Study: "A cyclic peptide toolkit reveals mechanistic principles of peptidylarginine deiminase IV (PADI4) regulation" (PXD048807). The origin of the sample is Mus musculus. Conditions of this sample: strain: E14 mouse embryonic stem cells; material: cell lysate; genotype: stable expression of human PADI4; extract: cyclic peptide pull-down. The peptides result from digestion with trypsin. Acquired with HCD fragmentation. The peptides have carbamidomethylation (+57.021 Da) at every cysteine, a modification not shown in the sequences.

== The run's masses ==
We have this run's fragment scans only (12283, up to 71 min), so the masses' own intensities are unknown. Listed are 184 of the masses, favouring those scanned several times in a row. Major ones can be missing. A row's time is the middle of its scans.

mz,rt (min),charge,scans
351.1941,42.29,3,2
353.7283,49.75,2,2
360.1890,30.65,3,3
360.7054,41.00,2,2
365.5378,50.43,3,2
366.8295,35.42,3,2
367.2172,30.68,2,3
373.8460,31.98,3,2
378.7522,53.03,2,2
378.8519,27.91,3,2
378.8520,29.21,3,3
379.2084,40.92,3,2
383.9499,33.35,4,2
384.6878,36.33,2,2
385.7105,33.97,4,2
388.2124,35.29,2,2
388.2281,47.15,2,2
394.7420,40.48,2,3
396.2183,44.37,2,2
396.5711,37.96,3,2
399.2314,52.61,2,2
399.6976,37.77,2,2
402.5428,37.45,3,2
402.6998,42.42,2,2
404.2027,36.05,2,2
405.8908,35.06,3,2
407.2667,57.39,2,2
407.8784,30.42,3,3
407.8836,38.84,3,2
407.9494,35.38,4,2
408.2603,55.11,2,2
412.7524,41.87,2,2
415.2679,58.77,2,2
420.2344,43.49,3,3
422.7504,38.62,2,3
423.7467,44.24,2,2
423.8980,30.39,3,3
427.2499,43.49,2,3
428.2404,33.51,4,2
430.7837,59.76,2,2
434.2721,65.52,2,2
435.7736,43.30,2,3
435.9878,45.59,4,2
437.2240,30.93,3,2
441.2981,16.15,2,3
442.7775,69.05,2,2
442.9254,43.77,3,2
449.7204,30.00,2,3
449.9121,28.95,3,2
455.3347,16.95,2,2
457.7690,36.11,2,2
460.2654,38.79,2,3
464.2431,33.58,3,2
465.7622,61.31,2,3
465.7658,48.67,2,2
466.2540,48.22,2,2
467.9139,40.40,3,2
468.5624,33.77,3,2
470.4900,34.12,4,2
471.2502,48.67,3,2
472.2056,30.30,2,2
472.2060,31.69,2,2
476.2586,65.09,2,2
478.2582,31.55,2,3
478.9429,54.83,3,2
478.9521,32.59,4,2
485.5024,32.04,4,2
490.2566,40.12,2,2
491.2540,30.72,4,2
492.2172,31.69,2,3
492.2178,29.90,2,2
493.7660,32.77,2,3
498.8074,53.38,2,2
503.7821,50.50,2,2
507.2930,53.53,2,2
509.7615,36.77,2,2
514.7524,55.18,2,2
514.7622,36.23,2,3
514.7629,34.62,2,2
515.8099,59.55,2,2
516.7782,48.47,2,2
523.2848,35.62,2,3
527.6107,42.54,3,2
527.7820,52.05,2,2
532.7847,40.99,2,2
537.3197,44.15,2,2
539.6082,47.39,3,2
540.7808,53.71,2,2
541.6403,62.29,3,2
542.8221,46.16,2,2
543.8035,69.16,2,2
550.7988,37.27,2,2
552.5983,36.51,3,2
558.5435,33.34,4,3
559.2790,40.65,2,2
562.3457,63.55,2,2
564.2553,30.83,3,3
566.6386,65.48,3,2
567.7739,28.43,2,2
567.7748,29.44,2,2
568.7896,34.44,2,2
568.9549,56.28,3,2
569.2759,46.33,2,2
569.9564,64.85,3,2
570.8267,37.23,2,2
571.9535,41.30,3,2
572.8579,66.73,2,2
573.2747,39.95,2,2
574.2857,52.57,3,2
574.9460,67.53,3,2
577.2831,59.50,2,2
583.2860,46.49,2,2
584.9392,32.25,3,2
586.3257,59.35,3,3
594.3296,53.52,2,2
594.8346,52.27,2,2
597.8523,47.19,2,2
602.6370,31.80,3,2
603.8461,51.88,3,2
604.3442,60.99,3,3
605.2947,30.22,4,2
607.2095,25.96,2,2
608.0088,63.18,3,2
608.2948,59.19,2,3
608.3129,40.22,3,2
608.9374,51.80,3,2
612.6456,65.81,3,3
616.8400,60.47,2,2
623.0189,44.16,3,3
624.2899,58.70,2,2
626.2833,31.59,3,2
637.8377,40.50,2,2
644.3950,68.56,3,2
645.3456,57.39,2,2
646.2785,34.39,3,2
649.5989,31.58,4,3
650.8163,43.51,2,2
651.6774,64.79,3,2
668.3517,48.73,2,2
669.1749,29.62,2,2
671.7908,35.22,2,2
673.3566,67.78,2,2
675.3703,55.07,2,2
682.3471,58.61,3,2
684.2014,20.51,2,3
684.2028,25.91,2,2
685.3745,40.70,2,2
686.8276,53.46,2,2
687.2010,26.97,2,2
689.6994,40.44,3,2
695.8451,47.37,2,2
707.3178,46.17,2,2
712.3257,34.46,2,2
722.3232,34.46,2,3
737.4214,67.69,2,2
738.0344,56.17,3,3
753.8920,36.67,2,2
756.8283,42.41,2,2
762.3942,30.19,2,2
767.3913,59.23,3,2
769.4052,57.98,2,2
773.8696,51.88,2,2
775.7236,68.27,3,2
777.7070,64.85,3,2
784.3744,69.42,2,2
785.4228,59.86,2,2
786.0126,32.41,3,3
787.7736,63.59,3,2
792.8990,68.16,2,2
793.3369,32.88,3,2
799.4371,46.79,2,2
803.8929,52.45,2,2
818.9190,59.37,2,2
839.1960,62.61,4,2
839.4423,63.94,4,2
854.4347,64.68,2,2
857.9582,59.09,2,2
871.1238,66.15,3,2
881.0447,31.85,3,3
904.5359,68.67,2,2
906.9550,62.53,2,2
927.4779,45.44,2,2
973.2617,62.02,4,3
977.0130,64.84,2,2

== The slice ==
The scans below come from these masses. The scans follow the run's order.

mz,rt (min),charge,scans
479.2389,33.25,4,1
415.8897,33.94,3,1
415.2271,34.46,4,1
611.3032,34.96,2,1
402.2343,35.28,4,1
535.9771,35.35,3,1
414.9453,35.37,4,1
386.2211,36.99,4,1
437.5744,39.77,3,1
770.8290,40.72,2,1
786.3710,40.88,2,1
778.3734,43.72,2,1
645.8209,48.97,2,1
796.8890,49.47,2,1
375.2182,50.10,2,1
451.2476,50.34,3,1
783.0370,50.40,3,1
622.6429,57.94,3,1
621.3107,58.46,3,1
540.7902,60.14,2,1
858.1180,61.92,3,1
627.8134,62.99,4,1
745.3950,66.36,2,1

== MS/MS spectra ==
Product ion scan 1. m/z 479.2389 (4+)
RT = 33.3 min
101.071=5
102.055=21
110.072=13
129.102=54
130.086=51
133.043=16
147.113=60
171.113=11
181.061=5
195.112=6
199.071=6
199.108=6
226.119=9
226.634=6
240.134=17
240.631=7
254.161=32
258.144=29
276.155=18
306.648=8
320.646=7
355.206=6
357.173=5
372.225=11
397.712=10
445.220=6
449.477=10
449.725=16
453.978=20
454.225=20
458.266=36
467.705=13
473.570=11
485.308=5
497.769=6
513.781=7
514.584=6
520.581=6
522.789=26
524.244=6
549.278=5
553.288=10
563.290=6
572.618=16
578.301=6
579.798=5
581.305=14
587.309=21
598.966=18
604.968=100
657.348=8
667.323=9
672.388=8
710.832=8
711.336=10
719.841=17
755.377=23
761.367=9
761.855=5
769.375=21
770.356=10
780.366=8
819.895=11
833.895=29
Assignments: {"102.06": "immonium E", "129.10": "y1-H2O+", "130.09": "y1-NH3+", "133.04": "immonium C(cam)", "147.11": "y1+", "171.11": "a2+", "199.11": "b2+", "226.63": "b4++", "254.16": "int(PR)", "258.14": "y2-H2O+", "276.16": "y2+", "355.21": "b3+", "445.22": "y11+++", "453.98": "y15++++", "454.23": "y15++++ isotope", "458.27": "y8++", "513.78": "y9-H2O++", "520.58": "y13+++", "522.79": "y9++", "563.29": "b5-H2O+", "572.62": "y14+++", "578.30": "y10-H2O++", "581.31": "b5+", "587.31": "y10++", "604.97": "y15+++", "667.32": "y11++", "672.39": "y6+", "761.37": "b13-H2O++", "761.86": "b13-NH3++", "770.36": "b13++", "780.37": "y13++", "819.90": "b14++"}
Rank 1: TPRPECEESRPLSVEK (confident)

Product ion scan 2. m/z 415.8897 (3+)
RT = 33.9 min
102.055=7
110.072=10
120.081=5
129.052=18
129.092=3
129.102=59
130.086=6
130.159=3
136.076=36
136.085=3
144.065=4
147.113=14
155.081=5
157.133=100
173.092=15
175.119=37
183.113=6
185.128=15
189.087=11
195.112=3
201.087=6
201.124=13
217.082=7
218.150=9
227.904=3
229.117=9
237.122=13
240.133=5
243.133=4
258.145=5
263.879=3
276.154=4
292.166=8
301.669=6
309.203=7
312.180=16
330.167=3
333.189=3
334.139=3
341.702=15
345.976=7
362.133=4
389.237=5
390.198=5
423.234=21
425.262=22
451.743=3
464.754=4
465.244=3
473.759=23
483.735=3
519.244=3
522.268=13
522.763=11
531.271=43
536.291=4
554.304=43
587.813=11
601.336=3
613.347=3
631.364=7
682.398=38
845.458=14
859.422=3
Assignments: {"102.06": "immonium E", "110.07": "immonium H", "136.08": "immonium Y", "157.13": "a2+", "175.12": "y1+", "185.13": "b2+", "189.09": "int(DT-CO)", "201.12": "int(LD-CO)", "217.08": "int(DT)", "229.12": "int(LD)", "240.13": "int(KE-H2O)", "243.13": "int(EI)", "258.15": "int(KE)", "292.17": "int(YK)", "312.18": "y2+", "330.17": "int(LDT)", "333.19": "y5-NH3++", "341.70": "y5++", "423.23": "y6++", "425.26": "y3+", "464.75": "y7-H2O++", "465.24": "y7-NH3++", "473.76": "y7++", "522.27": "y8-H2O++", "522.76": "y8-NH3++", "531.27": "y8++", "536.29": "y4-H2O+", "554.30": "y4+", "587.81": "y9++", "682.40": "y5+", "845.46": "y6+"}
Rank 1: ALDTYKEIHR (confident)

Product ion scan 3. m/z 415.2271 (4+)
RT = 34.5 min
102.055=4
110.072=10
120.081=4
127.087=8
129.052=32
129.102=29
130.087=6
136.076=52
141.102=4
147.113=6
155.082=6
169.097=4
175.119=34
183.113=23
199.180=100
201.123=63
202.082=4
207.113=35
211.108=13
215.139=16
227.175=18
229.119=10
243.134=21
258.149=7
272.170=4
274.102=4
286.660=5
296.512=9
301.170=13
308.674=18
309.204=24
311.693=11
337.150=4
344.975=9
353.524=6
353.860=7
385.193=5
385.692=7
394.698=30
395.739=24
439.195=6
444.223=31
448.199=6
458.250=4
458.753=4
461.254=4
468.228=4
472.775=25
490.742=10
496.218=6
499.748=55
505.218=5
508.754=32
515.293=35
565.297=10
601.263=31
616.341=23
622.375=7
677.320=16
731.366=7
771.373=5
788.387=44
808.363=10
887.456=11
Assignments: {"175.12": "y1+", "272.17": "y2+", "296.51": "y8+++", "311.69": "y5++", "385.19": "b5+", "395.74": "y7++", "468.23": "b6-H2O+", "472.78": "y9++", "601.26": "b7+", "622.38": "y5+", "771.37": "b9+"}
Rank 1: RGGGGTDLGPPAPPRPR (probable)

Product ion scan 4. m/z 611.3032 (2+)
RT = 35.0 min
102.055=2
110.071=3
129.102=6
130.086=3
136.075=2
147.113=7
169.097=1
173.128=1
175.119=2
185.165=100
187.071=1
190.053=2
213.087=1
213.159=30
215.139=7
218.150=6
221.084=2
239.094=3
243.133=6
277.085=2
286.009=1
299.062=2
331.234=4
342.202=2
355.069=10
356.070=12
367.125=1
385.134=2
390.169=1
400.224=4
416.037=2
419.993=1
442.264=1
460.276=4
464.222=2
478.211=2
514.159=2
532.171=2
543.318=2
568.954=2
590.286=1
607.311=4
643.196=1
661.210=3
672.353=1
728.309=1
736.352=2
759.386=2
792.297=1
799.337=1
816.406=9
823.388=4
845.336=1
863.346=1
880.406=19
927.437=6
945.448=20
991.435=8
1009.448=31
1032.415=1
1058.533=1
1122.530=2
Assignments: {"102.06": "immonium E", "129.10": "y1-H2O+", "130.09": "y1-NH3+", "147.11": "y1+", "185.17": "a2+", "187.07": "int(EG)", "213.16": "b2+", "215.14": "int(IE-CO)", "218.15": "y2+", "243.13": "int(IE)", "277.09": "int(EM[Oxidation])", "331.23": "y3+", "342.20": "b3+", "390.17": "int(M[Oxidation]EL)", "442.26": "y4-H2O+", "460.28": "y4+", "590.29": "y5-NH3+", "607.31": "y5+", "672.35": "y6-CH4SO+", "736.35": "y6+", "759.39": "y7-CH4SO+", "816.41": "y8-CH4SO+", "823.39": "y7+", "880.41": "y8+", "945.45": "y9-CH4SO+", "991.44": "y9-H2O+", "1009.45": "y9+", "1058.53": "y10-CH4SO+", "1122.53": "y10+"}
Rank 1: VIEGSEM[Oxidation]ELAK (confident)

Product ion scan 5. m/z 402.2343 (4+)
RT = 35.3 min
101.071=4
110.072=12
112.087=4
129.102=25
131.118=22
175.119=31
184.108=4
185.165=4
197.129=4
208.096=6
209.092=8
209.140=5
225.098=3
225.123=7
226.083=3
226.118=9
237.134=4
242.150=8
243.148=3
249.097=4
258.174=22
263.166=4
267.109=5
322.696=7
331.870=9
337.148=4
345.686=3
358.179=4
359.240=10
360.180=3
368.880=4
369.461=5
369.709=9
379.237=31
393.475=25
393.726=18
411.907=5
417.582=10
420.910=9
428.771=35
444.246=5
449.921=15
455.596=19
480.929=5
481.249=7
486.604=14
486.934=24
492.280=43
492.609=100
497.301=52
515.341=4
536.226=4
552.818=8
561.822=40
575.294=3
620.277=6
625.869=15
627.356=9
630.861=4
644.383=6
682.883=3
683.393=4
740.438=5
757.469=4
Assignments: {"101.07": "immonium Q", "110.07": "immonium H", "112.09": "immonium R-NH3", "175.12": "y1+", "209.14": "int(HV-CO)", "225.12": "b2-NH3+", "237.13": "int(HV)", "242.15": "b2+", "249.10": "int(EH-H2O)", "258.17": "y4++", "267.11": "int(EH)", "322.70": "y5++", "331.87": "y8+++", "379.24": "y6++", "417.58": "y10+++", "428.77": "y7++", "455.60": "y11+++", "497.30": "y8++", "515.34": "y4+", "552.82": "y9-H2O++", "561.82": "y9++", "625.87": "y10++", "627.36": "y5-NH3+", "644.38": "y5+", "740.44": "y6-NH3+", "757.47": "y6+"}
Rank 1: LQNKEHVIEALRR (confident)

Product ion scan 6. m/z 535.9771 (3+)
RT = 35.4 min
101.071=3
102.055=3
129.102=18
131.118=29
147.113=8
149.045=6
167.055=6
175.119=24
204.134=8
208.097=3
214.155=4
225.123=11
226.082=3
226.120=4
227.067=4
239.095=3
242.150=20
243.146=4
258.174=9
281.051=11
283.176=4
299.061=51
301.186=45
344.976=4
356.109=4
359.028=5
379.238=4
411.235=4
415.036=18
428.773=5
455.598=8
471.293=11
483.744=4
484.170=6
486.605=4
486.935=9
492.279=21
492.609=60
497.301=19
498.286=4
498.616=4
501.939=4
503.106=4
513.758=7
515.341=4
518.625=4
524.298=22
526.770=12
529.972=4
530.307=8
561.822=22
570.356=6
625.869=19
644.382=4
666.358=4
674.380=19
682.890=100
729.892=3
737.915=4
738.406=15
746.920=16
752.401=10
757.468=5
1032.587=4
The same neutral mass as scan 5, at another charge and at about the same time. The peaks in common include that scan's y5+, y6+, y6++, y7++, y8++, y9++, y10++ and y11+++.
Assignments: {"101.07": "immonium Q", "102.06": "immonium E", "175.12": "y1+", "214.16": "a2+", "225.12": "b2-NH3+", "242.15": "b2+", "243.15": "int(NK)", "258.17": "y4++", "379.24": "y6++", "428.77": "y7++", "455.60": "y11+++", "497.30": "y8++", "498.29": "y12+++", "498.62": "y12+++ isotope", "515.34": "y4+", "529.97": "prec-H2O+++", "530.31": "prec-NH3+++", "561.82": "y9++", "625.87": "y10++", "644.38": "y5+", "674.38": "y11-NH3++", "682.89": "y11++", "737.92": "y12-H2O++", "738.41": "y12-NH3++", "746.92": "y12++", "757.47": "y6+"}
Rank 1: LQNKEHVIEALRR (confident)

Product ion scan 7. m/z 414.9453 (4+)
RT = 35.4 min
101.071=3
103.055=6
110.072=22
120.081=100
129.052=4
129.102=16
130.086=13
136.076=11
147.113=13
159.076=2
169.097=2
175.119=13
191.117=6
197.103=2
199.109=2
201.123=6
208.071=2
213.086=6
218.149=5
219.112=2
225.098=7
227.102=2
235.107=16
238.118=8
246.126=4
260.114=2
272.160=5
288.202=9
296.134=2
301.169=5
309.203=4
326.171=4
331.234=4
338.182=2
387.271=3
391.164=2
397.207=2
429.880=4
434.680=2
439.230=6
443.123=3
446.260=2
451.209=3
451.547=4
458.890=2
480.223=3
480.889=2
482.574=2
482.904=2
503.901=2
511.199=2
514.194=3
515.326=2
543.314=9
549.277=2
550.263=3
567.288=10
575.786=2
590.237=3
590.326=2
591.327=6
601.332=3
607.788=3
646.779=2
Assignments: {"110.07": "immonium H", "120.08": "immonium F", "129.10": "y1-H2O+", "130.09": "y1-NH3+", "147.11": "y1+", "159.08": "int(AS)", "191.12": "a2+", "197.10": "int(SH-CO)", "201.12": "y2-NH3+", "213.09": "int(PD)", "218.15": "y2+", "219.11": "b2+", "225.10": "int(SH)", "272.16": "y5++", "296.13": "int(ASH)", "326.17": "int(PDL)", "331.23": "y3+", "397.21": "int(PDLA)", "446.26": "y4+", "451.21": "y11+++", "451.55": "y11+++ isotope", "480.22": "y12+++", "503.90": "y13+++", "543.31": "y5+", "575.79": "y10-CH4SO++", "607.79": "y10++"}
Rank 1: FASHCLM[Oxidation]NHPDLAK (confident)

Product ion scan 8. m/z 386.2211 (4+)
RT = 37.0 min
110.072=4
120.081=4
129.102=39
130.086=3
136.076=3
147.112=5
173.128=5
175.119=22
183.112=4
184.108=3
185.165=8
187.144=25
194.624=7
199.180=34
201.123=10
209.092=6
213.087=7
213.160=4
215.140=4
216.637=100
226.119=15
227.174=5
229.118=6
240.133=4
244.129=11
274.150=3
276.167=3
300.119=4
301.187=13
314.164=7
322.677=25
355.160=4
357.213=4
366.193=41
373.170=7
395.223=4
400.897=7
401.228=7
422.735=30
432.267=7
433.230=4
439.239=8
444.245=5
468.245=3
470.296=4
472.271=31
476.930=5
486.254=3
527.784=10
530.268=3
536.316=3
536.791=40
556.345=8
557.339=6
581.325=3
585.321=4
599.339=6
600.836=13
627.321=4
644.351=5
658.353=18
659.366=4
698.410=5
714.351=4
Assignments: {"173.13": "int(IS-CO)", "175.12": "y1+", "183.11": "int(IS-H2O)", "185.17": "int(VI-CO)", "199.18": "a2+", "201.12": "int(IS)", "213.09": "int(PD)", "213.16": "int(VI)", "216.64": "y3++", "227.17": "b2+", "229.12": "int(ID)", "244.13": "int(DK)", "274.15": "y4++", "300.12": "int(SPD)", "314.16": "y5-NH3++", "322.68": "y5++", "355.16": "int(DKE-H2O)", "357.21": "int(IDK)", "366.19": "y6++", "373.17": "int(DKE)", "400.90": "y10+++", "401.23": "y10+++ isotope", "422.74": "y7++", "432.27": "y3+", "439.24": "y11+++", "470.30": "b4+", "472.27": "y8++", "476.93": "y12+++", "486.25": "int(IDKE)", "527.78": "y9-H2O++", "530.27": "y4-NH3+", "536.79": "y9++", "581.33": "b5-H2O+", "599.34": "b5+", "600.84": "y10++", "627.32": "y5-NH3+", "644.35": "y5+", "658.35": "y11++", "698.41": "b6+", "714.35": "y6-NH3+"}
Rank 1: LIDKEVISPDTRR (confident)

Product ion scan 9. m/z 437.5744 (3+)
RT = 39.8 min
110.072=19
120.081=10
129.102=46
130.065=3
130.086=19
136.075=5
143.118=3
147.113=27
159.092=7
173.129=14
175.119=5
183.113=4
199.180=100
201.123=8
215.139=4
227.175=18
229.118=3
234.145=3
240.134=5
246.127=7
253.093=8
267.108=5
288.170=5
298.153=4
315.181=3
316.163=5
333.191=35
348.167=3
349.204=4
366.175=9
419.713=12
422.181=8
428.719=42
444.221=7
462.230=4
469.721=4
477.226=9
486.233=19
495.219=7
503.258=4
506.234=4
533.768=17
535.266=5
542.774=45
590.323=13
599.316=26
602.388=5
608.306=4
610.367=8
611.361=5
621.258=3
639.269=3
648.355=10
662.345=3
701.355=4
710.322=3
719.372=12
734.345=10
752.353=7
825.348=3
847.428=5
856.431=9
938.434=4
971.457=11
Assignments: {"110.07": "immonium H", "129.10": "y1-H2O+", "130.09": "y1-NH3+", "147.11": "y1+", "159.09": "immonium W", "199.18": "a2+", "201.12": "int(LD-CO)", "227.18": "b2+", "229.12": "int(LD)", "253.09": "int(DH)", "267.11": "int(HE)", "315.18": "y2-H2O+", "316.16": "y2-NH3+", "333.19": "y2+", "366.18": "int(LDH)", "419.71": "y6-H2O++", "428.72": "y6++", "444.22": "y3-H2O+", "462.23": "y3+", "477.23": "y7-H2O++", "486.23": "y7++", "495.22": "int(LDHE)", "533.77": "y8-H2O++", "542.77": "y8++", "590.32": "y4+", "599.32": "y9++", "701.36": "y5-H2O+", "719.37": "y5+", "856.43": "y6+", "971.46": "y7+"}
Rank 1: IILDHEKEWK (confident)

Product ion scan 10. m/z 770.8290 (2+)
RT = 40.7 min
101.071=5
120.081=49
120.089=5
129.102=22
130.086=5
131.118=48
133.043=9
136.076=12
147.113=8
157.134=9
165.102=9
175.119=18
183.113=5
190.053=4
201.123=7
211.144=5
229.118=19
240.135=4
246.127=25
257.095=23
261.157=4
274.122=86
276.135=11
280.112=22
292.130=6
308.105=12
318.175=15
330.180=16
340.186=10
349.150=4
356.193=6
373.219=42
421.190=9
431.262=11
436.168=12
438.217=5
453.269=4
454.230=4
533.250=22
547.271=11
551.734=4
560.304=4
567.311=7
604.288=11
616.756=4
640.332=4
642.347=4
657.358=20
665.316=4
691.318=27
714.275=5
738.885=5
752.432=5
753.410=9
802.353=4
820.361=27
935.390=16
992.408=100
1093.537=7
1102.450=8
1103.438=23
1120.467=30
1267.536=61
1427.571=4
Assignments: {"101.07": "immonium Q", "120.08": "immonium F", "133.04": "immonium C(cam)", "175.12": "y1+", "246.13": "a2+", "274.12": "b2+", "276.14": "int(FQ)", "280.11": "int(CF-CO)", "308.11": "int(CF)", "356.19": "y3-NH3+", "373.22": "y3+", "421.19": "b3+", "436.17": "int(CFQ)", "533.25": "y4+", "551.73": "y10-H2O++", "604.29": "y5+", "691.32": "y6+", "802.35": "y7-H2O+", "820.36": "y7+", "935.39": "y8+", "992.41": "y9+", "1102.45": "y10-H2O+", "1103.44": "y10-NH3+", "1120.47": "y10+", "1267.54": "y11+", "1427.57": "y12+"}
Rank 1: ICFQGDESACPTR (confident)

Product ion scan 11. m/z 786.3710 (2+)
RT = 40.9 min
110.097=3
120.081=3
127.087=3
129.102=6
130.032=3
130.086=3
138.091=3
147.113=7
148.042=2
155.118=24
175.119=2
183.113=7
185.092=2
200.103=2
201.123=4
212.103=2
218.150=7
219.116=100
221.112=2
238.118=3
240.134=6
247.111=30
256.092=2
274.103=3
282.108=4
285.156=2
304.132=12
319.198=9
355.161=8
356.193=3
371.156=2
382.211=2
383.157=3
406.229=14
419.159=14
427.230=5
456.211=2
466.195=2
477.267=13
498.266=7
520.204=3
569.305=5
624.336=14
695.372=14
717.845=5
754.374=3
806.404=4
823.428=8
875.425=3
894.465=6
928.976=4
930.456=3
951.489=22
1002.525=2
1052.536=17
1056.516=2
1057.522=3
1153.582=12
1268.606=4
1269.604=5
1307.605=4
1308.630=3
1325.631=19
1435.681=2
Assignments: {"120.08": "immonium F", "129.10": "y1-H2O+", "130.09": "y1-NH3+", "147.11": "y1+", "183.11": "b2-CH4SO+", "200.10": "int(AQ)", "201.12": "y2-NH3+", "218.15": "y2+", "219.12": "a2+", "240.13": "b3-CH4SO+", "247.11": "b2+", "256.09": "int(GDT-H2O)", "274.10": "int(GDT)", "304.13": "b3+", "319.20": "y3+", "355.16": "b4-CH4SO+", "406.23": "y4+", "419.16": "b4+", "456.21": "b5-CH4SO+", "477.27": "y5+", "520.20": "b5+", "624.34": "y6+", "695.37": "y7+", "754.37": "prec-CH4SO++", "806.40": "y8-NH3+", "823.43": "y8+", "894.47": "y9+", "951.49": "y10+", "1052.54": "y11+", "1153.58": "y12+", "1268.61": "y13+", "1269.60": "y13+ isotope", "1325.63": "y14+"}
Rank 1: M[Oxidation]VGDTTGAQAFASTAK (confident)

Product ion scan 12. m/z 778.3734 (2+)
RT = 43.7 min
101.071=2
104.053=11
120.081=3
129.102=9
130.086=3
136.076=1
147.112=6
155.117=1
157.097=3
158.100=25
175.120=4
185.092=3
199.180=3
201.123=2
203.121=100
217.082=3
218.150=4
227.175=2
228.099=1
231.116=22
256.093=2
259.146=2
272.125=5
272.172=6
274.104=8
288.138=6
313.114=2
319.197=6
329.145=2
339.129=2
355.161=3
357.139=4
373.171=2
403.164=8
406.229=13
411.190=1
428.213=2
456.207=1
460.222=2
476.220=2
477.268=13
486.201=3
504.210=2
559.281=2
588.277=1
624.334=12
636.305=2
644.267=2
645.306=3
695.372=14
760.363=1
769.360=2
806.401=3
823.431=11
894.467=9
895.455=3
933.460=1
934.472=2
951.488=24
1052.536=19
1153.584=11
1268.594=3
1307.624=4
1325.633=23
Relative to scan 11, this peptide measures about 16.00 Da lighter. Shared peaks include scan 11's y6+, y7+, y8+, y9+, y10+, y11+, y12+ and y14+. Shifted by that mass: that scan's b2+ to 231.12, b3+ to 288.14, b4+ to 403.16, b5+ to 504.21.
Assignments: {"101.07": "immonium Q", "104.05": "immonium M", "120.08": "immonium F", "129.10": "y1-H2O+", "130.09": "y1-NH3+", "147.11": "y1+", "157.10": "int(VG)", "201.12": "y2-NH3+", "203.12": "a2+", "217.08": "int(DT)", "218.15": "y2+", "231.12": "b2+", "256.09": "int(GDT-H2O)", "272.13": "int(VGD)", "274.10": "int(GDT)", "288.14": "b3+", "319.20": "y3+", "373.17": "int(VGDT)", "403.16": "b4+", "406.23": "y4+", "476.22": "a5+", "477.27": "y5+", "486.20": "b5-H2O+", "504.21": "b5+", "624.33": "y6+", "644.27": "b7-H2O+", "695.37": "y7+", "806.40": "y8-NH3+", "823.43": "y8+", "894.47": "y9+", "951.49": "y10+", "1052.54": "y11+", "1153.58": "y12+", "1307.62": "y14-H2O+", "1325.63": "y14+"}
Rank 1: MVGDTTGAQAFASTAK (confident)

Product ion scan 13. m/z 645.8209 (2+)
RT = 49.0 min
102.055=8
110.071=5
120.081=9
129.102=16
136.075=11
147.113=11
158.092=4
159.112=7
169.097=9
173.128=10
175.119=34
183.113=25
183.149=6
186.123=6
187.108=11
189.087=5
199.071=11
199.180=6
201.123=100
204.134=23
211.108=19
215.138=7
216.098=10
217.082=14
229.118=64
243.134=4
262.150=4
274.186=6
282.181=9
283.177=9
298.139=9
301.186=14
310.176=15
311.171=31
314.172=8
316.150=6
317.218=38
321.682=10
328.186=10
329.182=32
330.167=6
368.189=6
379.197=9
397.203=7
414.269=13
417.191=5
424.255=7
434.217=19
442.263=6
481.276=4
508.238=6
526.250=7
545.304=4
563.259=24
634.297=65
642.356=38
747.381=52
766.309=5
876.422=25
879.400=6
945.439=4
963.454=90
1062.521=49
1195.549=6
Assignments: {"102.06": "a1+", "158.09": "y1-NH3+", "159.11": "int(VS-CO)", "169.10": "int(VS-H2O)", "175.12": "y1+", "187.11": "int(VS)", "189.09": "int(SE-CO)", "199.07": "int(SE-H2O)", "201.12": "a2+", "211.11": "b2-H2O+", "215.14": "int(EL-CO)", "217.08": "int(SE)", "229.12": "b2+", "243.13": "int(EL)", "274.19": "y2+", "298.14": "int(VSE-H2O)", "310.18": "b3-H2O+", "314.17": "int(ELA)", "316.15": "int(VSE)", "328.19": "b3+", "330.17": "int(SEL)", "397.20": "b4-H2O+", "417.19": "y3-NH3+", "434.22": "y3+", "526.25": "b5-H2O+", "563.26": "y4+", "634.30": "y5+", "747.38": "y6+", "876.42": "y7+", "945.44": "y8-H2O+", "963.45": "y8+", "1062.52": "y9+"}
Rank 1: EVVSELAECVR (confident)

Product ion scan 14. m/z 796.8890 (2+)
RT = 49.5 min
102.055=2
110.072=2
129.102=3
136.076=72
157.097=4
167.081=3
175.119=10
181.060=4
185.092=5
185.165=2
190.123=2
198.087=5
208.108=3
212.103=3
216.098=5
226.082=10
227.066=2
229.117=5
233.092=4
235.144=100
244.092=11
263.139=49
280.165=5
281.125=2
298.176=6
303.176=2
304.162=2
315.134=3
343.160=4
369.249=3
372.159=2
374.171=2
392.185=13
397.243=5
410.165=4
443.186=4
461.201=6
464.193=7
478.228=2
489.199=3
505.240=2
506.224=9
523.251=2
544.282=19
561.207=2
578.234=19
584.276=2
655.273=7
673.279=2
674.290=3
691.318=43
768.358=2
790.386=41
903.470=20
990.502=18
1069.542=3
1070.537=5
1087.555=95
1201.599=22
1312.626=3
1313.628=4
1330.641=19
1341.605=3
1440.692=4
Assignments: {"102.06": "immonium E", "136.08": "immonium Y", "157.10": "int(PS-CO)", "167.08": "int(PS-H2O)", "175.12": "y1+", "185.09": "int(PS)", "212.10": "int(NP)", "216.10": "int(EN-CO)", "226.08": "int(EN-H2O)", "229.12": "int(VE)", "235.14": "a2+", "244.09": "int(EN)", "263.14": "b2+", "280.17": "int(PSL-H2O)", "298.18": "int(PSL)", "304.16": "y2+", "343.16": "int(VEN)", "374.17": "b3-H2O+", "392.19": "b3+", "397.24": "int(PSLV)", "464.19": "y3+", "478.23": "a4+", "489.20": "b4-NH3+", "506.22": "b4+", "544.28": "y9++", "561.21": "y4-NH3+", "578.23": "y4+", "673.28": "b6-NH3+", "674.29": "y5-NH3+", "691.32": "y5+", "790.39": "y6+", "903.47": "y7+", "990.50": "y8+", "1069.54": "y9-H2O+", "1070.54": "y9-NH3+", "1087.56": "y9+", "1201.60": "y10+", "1312.63": "y11-H2O+", "1313.63": "y11-H2O+ isotope", "1330.64": "y11+"}
Rank 1: YVENPSLVLNCER (confident)

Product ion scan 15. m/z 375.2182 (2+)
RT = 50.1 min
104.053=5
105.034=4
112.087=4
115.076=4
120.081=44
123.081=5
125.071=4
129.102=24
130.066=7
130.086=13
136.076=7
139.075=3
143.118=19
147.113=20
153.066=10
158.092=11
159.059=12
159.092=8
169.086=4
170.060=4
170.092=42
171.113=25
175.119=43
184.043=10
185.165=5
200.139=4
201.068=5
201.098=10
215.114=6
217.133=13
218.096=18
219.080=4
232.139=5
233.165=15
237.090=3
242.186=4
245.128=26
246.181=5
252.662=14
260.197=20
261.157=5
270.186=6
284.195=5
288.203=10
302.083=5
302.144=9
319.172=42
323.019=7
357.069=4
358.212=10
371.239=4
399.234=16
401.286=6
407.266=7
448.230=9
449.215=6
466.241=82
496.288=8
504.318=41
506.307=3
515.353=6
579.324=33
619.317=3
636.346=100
Assignments: {"112.09": "immonium R-NH3", "120.08": "immonium F", "143.12": "a2+", "158.09": "y1-NH3+", "171.11": "b2+", "175.12": "y1+", "215.11": "y2-NH3+", "232.14": "y2+", "233.17": "int(LF-CO)", "261.16": "int(LF)", "284.20": "b3+", "302.14": "y3-NH3+", "319.17": "y3+", "448.23": "y4-H2O+", "449.22": "y4-NH3+", "466.24": "y4+", "579.32": "y5+", "619.32": "y6-NH3+", "636.35": "y6+"}
Rank 1: LGLFSGR (confident)

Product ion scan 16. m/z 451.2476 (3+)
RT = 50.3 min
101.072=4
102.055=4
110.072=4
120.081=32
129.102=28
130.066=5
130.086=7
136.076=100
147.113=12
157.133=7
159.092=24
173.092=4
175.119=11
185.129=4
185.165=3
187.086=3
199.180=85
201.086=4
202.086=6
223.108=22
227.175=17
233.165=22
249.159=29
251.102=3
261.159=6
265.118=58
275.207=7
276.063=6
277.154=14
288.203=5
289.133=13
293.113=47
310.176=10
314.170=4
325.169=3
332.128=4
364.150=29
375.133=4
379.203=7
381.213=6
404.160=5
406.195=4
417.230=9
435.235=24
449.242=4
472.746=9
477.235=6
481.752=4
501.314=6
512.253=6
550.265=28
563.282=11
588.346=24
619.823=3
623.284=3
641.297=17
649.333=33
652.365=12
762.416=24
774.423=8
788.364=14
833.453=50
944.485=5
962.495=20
Assignments: {"102.06": "immonium E", "129.10": "y1-H2O+", "130.09": "y1-NH3+", "136.08": "immonium Y", "147.11": "y1+", "157.13": "int(AL-CO)", "173.09": "int(EA-CO)", "185.13": "int(AL)", "199.18": "a2+", "201.09": "int(EA)", "227.18": "b2+", "249.16": "int(LY-CO)", "265.12": "int(YE-CO)", "275.21": "y2+", "276.06": "int(DC)", "277.15": "int(LY)", "289.13": "int(CK)", "293.11": "int(YE)", "314.17": "int(EAL)", "325.17": "y5++", "364.15": "int(YEA)", "375.13": "int(VDC)", "404.16": "int(DCK)", "406.20": "int(LYE)", "417.23": "y7++", "435.24": "y3+", "472.75": "y8-H2O++", "477.24": "int(LYEA)", "481.75": "y8++", "550.27": "y4+", "563.28": "y9++", "619.82": "y10++", "649.33": "y5+", "762.42": "y6+", "833.45": "y7+", "944.49": "y8-H2O+", "962.50": "y8+"}
Rank 1: LLYEALVDCKK (confident)

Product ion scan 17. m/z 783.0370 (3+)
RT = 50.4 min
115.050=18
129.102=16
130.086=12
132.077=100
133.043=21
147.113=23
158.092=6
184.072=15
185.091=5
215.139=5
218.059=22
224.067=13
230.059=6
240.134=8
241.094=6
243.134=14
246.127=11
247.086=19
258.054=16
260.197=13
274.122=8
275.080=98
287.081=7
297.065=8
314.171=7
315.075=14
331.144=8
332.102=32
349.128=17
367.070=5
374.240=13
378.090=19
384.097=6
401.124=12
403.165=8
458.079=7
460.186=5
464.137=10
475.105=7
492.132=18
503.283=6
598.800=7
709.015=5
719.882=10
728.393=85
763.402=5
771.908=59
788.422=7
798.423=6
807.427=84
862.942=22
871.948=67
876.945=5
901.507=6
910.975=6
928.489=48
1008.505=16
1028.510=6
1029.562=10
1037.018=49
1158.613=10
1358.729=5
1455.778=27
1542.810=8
Assignments: {"129.10": "y1-H2O+", "130.09": "y1-NH3+", "133.04": "immonium C(cam)", "147.11": "y1+", "185.09": "int(SP)", "215.14": "int(LE-CO)", "218.06": "int(CG)", "243.13": "int(LE)", "246.13": "int(CL-CO)", "247.09": "a2+", "258.05": "b2-NH3+", "260.20": "y2+", "274.12": "int(CL)", "275.08": "b2+", "314.17": "int(LEA)", "315.08": "b3-NH3+", "331.14": "int(GCL)", "332.10": "b3+", "374.24": "y3+", "378.09": "int(CGC)", "403.17": "int(CLE)", "460.19": "int(GCLE)", "464.14": "a4+", "475.11": "b4-NH3+", "492.13": "b4+", "503.28": "y4+", "719.88": "y12-NH3++", "728.39": "y12++", "763.40": "y13-NH3++", "771.91": "y13++", "788.42": "y6+", "798.42": "y14-H2O++", "807.43": "y14++", "862.94": "y15-H2O++", "871.95": "y15++", "901.51": "y7+", "928.49": "y16++", "1008.51": "y17++", "1028.51": "y18-NH3++", "1029.56": "y8+", "1037.02": "y18++", "1158.61": "y9+", "1358.73": "y11+", "1455.78": "y12+", "1542.81": "y13+"}
Rank 1: NCGCLEASPSLEQLREENLK (confident)

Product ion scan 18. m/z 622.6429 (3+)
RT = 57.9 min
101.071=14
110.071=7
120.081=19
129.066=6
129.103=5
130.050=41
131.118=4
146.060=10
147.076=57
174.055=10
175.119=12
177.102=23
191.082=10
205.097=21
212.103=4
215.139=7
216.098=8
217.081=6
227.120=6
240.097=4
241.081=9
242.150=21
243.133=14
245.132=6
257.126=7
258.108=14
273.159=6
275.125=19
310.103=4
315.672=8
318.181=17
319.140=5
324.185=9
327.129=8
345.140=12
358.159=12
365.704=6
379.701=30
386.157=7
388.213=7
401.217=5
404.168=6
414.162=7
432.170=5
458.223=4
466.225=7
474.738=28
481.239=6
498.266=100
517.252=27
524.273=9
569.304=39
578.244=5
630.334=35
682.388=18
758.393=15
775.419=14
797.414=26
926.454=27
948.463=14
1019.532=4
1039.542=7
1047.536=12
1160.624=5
Assignments: {"101.07": "immonium Q", "110.07": "immonium H", "129.07": "y1-H2O+", "130.05": "y1-NH3+", "147.08": "y1+", "257.13": "y2-H2O+", "258.11": "y2-NH3+", "275.13": "b2+", "315.67": "b5++", "345.14": "y3-NH3+", "379.70": "b6++", "386.16": "b3-H2O+", "404.17": "b3+", "432.17": "int(QTDS)", "458.22": "int(LQTD)", "466.23": "b7-NH3++", "474.74": "b7++", "517.25": "b4+", "524.27": "b8++", "578.24": "y5+", "630.33": "b5+", "758.39": "b6+", "948.46": "b7+", "1047.54": "b8+", "1160.62": "b9+"}
Rank 1: HHEILQW[Trp->Kynurenin]VLQTDSQQ (probable)

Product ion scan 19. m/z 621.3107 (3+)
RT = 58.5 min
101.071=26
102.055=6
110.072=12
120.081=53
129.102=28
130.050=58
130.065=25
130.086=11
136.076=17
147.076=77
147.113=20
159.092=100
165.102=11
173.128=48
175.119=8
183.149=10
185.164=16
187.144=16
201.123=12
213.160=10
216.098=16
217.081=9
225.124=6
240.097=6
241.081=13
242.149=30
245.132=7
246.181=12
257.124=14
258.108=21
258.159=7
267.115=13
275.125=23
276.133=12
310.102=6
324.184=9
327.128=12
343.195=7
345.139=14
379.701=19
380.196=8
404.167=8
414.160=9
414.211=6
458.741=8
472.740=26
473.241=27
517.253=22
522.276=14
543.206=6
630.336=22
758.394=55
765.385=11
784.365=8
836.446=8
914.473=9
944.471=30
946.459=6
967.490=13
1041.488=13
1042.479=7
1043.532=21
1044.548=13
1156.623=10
Relative to scan 18, the neutral mass is about 4.00 Da lighter. Recurring here: that scan's b2+, b3+, b4+, b5+, b6+, b6++ and y1+. Moved by the same mass, divided by the ion's charge: scan 18's b7+ to 944.47, b7++ to 472.74, b8+ to 1043.53, b8++ to 522.28, b9+ to 1156.62.
Assignments: {"101.07": "immonium Q", "102.06": "immonium E", "110.07": "immonium H", "130.05": "y1-NH3+", "147.08": "y1+", "159.09": "immonium W", "185.16": "int(VL-CO)", "213.16": "int(VL)", "216.10": "int(SQ)", "217.08": "int(TD)", "242.15": "int(LQ)", "257.12": "y2-H2O+", "258.11": "y2-NH3+", "275.13": "b2+", "343.20": "int(LQT)", "345.14": "y3-NH3+", "379.70": "b6++", "404.17": "b3+", "414.21": "int(QWV)", "472.74": "b7++", "473.24": "b7++ isotope", "517.25": "b4+", "522.28": "b8++", "630.34": "b5+", "758.39": "b6+", "944.47": "b7+", "1043.53": "b8+", "1156.62": "b9+"}
Rank 1: HHEILQWVLQTDSQQ (confident)

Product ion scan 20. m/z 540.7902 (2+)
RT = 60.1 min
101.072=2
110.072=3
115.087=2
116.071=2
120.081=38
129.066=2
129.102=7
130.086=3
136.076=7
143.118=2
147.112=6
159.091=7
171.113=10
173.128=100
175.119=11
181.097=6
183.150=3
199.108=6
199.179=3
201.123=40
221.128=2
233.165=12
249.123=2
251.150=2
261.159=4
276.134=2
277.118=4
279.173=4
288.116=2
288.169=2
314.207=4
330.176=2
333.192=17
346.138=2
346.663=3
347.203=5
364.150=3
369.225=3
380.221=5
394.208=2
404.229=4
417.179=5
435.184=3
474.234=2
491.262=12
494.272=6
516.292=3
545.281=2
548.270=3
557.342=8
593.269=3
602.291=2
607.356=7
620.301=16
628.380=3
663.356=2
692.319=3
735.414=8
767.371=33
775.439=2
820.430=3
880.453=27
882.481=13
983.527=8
Assignments: {"120.08": "immonium F", "129.10": "y1-H2O+", "130.09": "y1-NH3+", "147.11": "y1+", "159.09": "immonium W", "173.13": "a2+", "201.12": "b2+", "233.17": "int(IF-CO)", "249.12": "int(FE-CO)", "261.16": "int(IF)", "277.12": "int(FE)", "314.21": "b3+", "333.19": "y2+", "346.14": "int(FES-H2O)", "364.15": "int(FES)", "404.23": "y3+", "435.18": "int(FESA)", "474.23": "y4-NH3+", "491.26": "y4+", "602.29": "y5-H2O+", "620.30": "y5+", "767.37": "y6+", "880.45": "y7+"}
Rank 1: SLIFESAWK (confident)
Probably mixed in: LHFFM[Oxidation]PGFAPLTAR, charge 3, m/z 540.95; its peaks: y1+ 175.12, b2+ 251.15, y3+ 347.20, y5+ 557.34, y6+ 628.38, b5+ 692.32

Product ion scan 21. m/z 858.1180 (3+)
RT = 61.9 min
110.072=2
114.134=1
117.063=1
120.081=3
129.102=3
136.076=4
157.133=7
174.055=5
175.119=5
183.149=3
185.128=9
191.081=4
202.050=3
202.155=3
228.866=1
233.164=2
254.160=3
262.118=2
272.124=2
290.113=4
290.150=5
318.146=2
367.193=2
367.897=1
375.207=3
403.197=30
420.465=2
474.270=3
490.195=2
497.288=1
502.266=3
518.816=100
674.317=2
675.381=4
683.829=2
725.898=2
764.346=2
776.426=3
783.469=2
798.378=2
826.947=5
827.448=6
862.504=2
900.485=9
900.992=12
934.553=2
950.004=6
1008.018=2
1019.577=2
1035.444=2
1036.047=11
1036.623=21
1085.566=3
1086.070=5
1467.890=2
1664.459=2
Assignments: {"120.08": "immonium F", "157.13": "a2+", "175.12": "y1+", "185.13": "b2+", "254.16": "int(PR)", "262.12": "int(AW[Dioxidation]-CO)", "272.12": "int(VGD)", "290.11": "int(AW[Dioxidation])", "290.15": "int(W[Dioxidation]V-CO)", "318.15": "int(W[Dioxidation]V)", "375.21": "a3+", "403.20": "b3+", "474.27": "a4+", "490.20": "int(W[Dioxidation]VGD)", "502.27": "b4+", "518.82": "y9++", "674.32": "b6+", "675.38": "y12++", "725.90": "y13++", "776.43": "y14++", "783.47": "y7+", "826.95": "y15++", "827.45": "y15++ isotope", "900.49": "y16++", "900.99": "y16++ isotope", "1036.05": "y19++", "1036.62": "y9+", "1085.57": "y20++", "1086.07": "y20++ isotope"}
Rank 1: LAW[Dioxidation]VGDVFTTTPTDPRPLTSPLR (probable)

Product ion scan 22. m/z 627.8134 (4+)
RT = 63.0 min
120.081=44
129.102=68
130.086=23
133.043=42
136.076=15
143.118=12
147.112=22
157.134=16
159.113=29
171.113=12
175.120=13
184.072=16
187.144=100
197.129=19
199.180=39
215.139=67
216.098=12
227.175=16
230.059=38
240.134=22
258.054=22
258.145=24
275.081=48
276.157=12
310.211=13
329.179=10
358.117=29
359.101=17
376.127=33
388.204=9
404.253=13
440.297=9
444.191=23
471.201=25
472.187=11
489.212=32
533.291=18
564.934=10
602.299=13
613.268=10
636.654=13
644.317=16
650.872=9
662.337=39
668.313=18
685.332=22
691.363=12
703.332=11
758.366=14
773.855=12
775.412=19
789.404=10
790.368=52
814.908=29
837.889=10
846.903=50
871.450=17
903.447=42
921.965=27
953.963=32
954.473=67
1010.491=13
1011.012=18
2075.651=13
Assignments: {"129.10": "y1-H2O+", "130.09": "y1-NH3+", "133.04": "a1+", "147.11": "y1+", "187.14": "int(TL-CO)", "197.13": "int(TL-H2O)", "199.18": "int(LI-CO)", "215.14": "int(TL)", "216.10": "int(NT)", "227.18": "int(LI)", "258.05": "b2-NH3+", "258.15": "y2-H2O+", "275.08": "b2+", "276.16": "y2+", "329.18": "int(NTL)", "358.12": "b3-H2O+", "359.10": "b3-NH3+", "376.13": "b3+", "404.25": "y3+", "471.20": "b4-H2O+", "472.19": "b4-NH3+", "489.21": "b4+", "533.29": "y4+", "564.93": "y13+++", "602.30": "b5+", "644.32": "y5-H2O+", "662.34": "y5+", "685.33": "b6-H2O+", "703.33": "b6+", "758.37": "y12-CH4SO++", "775.41": "y6+", "790.37": "y12++", "814.91": "y13-CH4SO++", "837.89": "y13-H2O++", "846.90": "y13++", "871.45": "y14-CH4SO++", "903.45": "y14++", "953.96": "y15++"}
Rank 1: CNTLITLIERENM[Oxidation]ELEEKEK (confident)

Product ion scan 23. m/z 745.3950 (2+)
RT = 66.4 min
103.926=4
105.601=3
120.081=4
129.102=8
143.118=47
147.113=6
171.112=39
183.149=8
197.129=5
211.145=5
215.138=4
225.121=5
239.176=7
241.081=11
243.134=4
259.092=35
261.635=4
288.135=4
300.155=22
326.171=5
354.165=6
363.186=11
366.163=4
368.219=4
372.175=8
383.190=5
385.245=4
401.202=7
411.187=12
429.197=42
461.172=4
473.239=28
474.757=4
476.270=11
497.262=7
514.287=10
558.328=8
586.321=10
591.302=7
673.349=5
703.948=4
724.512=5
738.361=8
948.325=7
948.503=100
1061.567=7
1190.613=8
Assignments: {"120.08": "immonium F", "129.10": "y1-H2O+", "143.12": "a2+", "147.11": "y1+", "171.11": "b2+", "183.15": "int(IP-CO)", "211.15": "int(IP)", "215.14": "int(LE-CO)", "225.12": "int(LE-H2O)", "241.08": "int(EE-H2O)", "243.13": "int(LE)", "259.09": "int(EE)", "300.16": "b3+", "354.17": "int(LEE-H2O)", "363.19": "y3+", "372.18": "int(LEE)", "401.20": "a4+", "411.19": "b4-H2O+", "429.20": "b4+", "473.24": "int(PIFD)", "474.76": "y8++", "476.27": "y4+", "586.32": "int(PIFDI)", "591.30": "y5+", "673.35": "int(PIFDIS)", "738.36": "y6+", "948.50": "y8+", "1061.57": "y9+", "1190.61": "y10+"}
Rank 1: GLEEIPIFDISEK (confident)

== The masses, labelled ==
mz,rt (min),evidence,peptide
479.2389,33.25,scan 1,TPRPECEESRPLSVEK
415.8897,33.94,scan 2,ALDTYKEIHR
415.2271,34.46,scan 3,RGGGGTDLGPPAPPRPR
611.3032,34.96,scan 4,VIEGSEM[Oxidation]ELAK
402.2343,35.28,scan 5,LQNKEHVIEALRR
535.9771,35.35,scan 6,LQNKEHVIEALRR
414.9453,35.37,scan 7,FASHCLM[Oxidation]NHPDLAK
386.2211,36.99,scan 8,LIDKEVISPDTRR
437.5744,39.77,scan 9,IILDHEKEWK
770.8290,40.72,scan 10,ICFQGDESACPTR
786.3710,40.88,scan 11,M[Oxidation]VGDTTGAQAFASTAK
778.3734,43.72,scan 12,MVGDTTGAQAFASTAK
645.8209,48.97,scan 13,EVVSELAECVR
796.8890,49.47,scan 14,YVENPSLVLNCER
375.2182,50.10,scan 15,LGLFSGR
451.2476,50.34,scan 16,LLYEALVDCKK
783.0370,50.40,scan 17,NCGCLEASPSLEQLREENLK
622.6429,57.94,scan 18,HHEILQW[Trp->Kynurenin]VLQTDSQQ
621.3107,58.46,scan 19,HHEILQWVLQTDSQQ
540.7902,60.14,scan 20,SLIFESAWK
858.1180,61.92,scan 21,LAW[Dioxidation]VGDVFTTTPTDPRPLTSPLR
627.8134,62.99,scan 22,CNTLITLIERENM[Oxidation]ELEEKEK
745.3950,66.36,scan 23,GLEEIPIFDISEK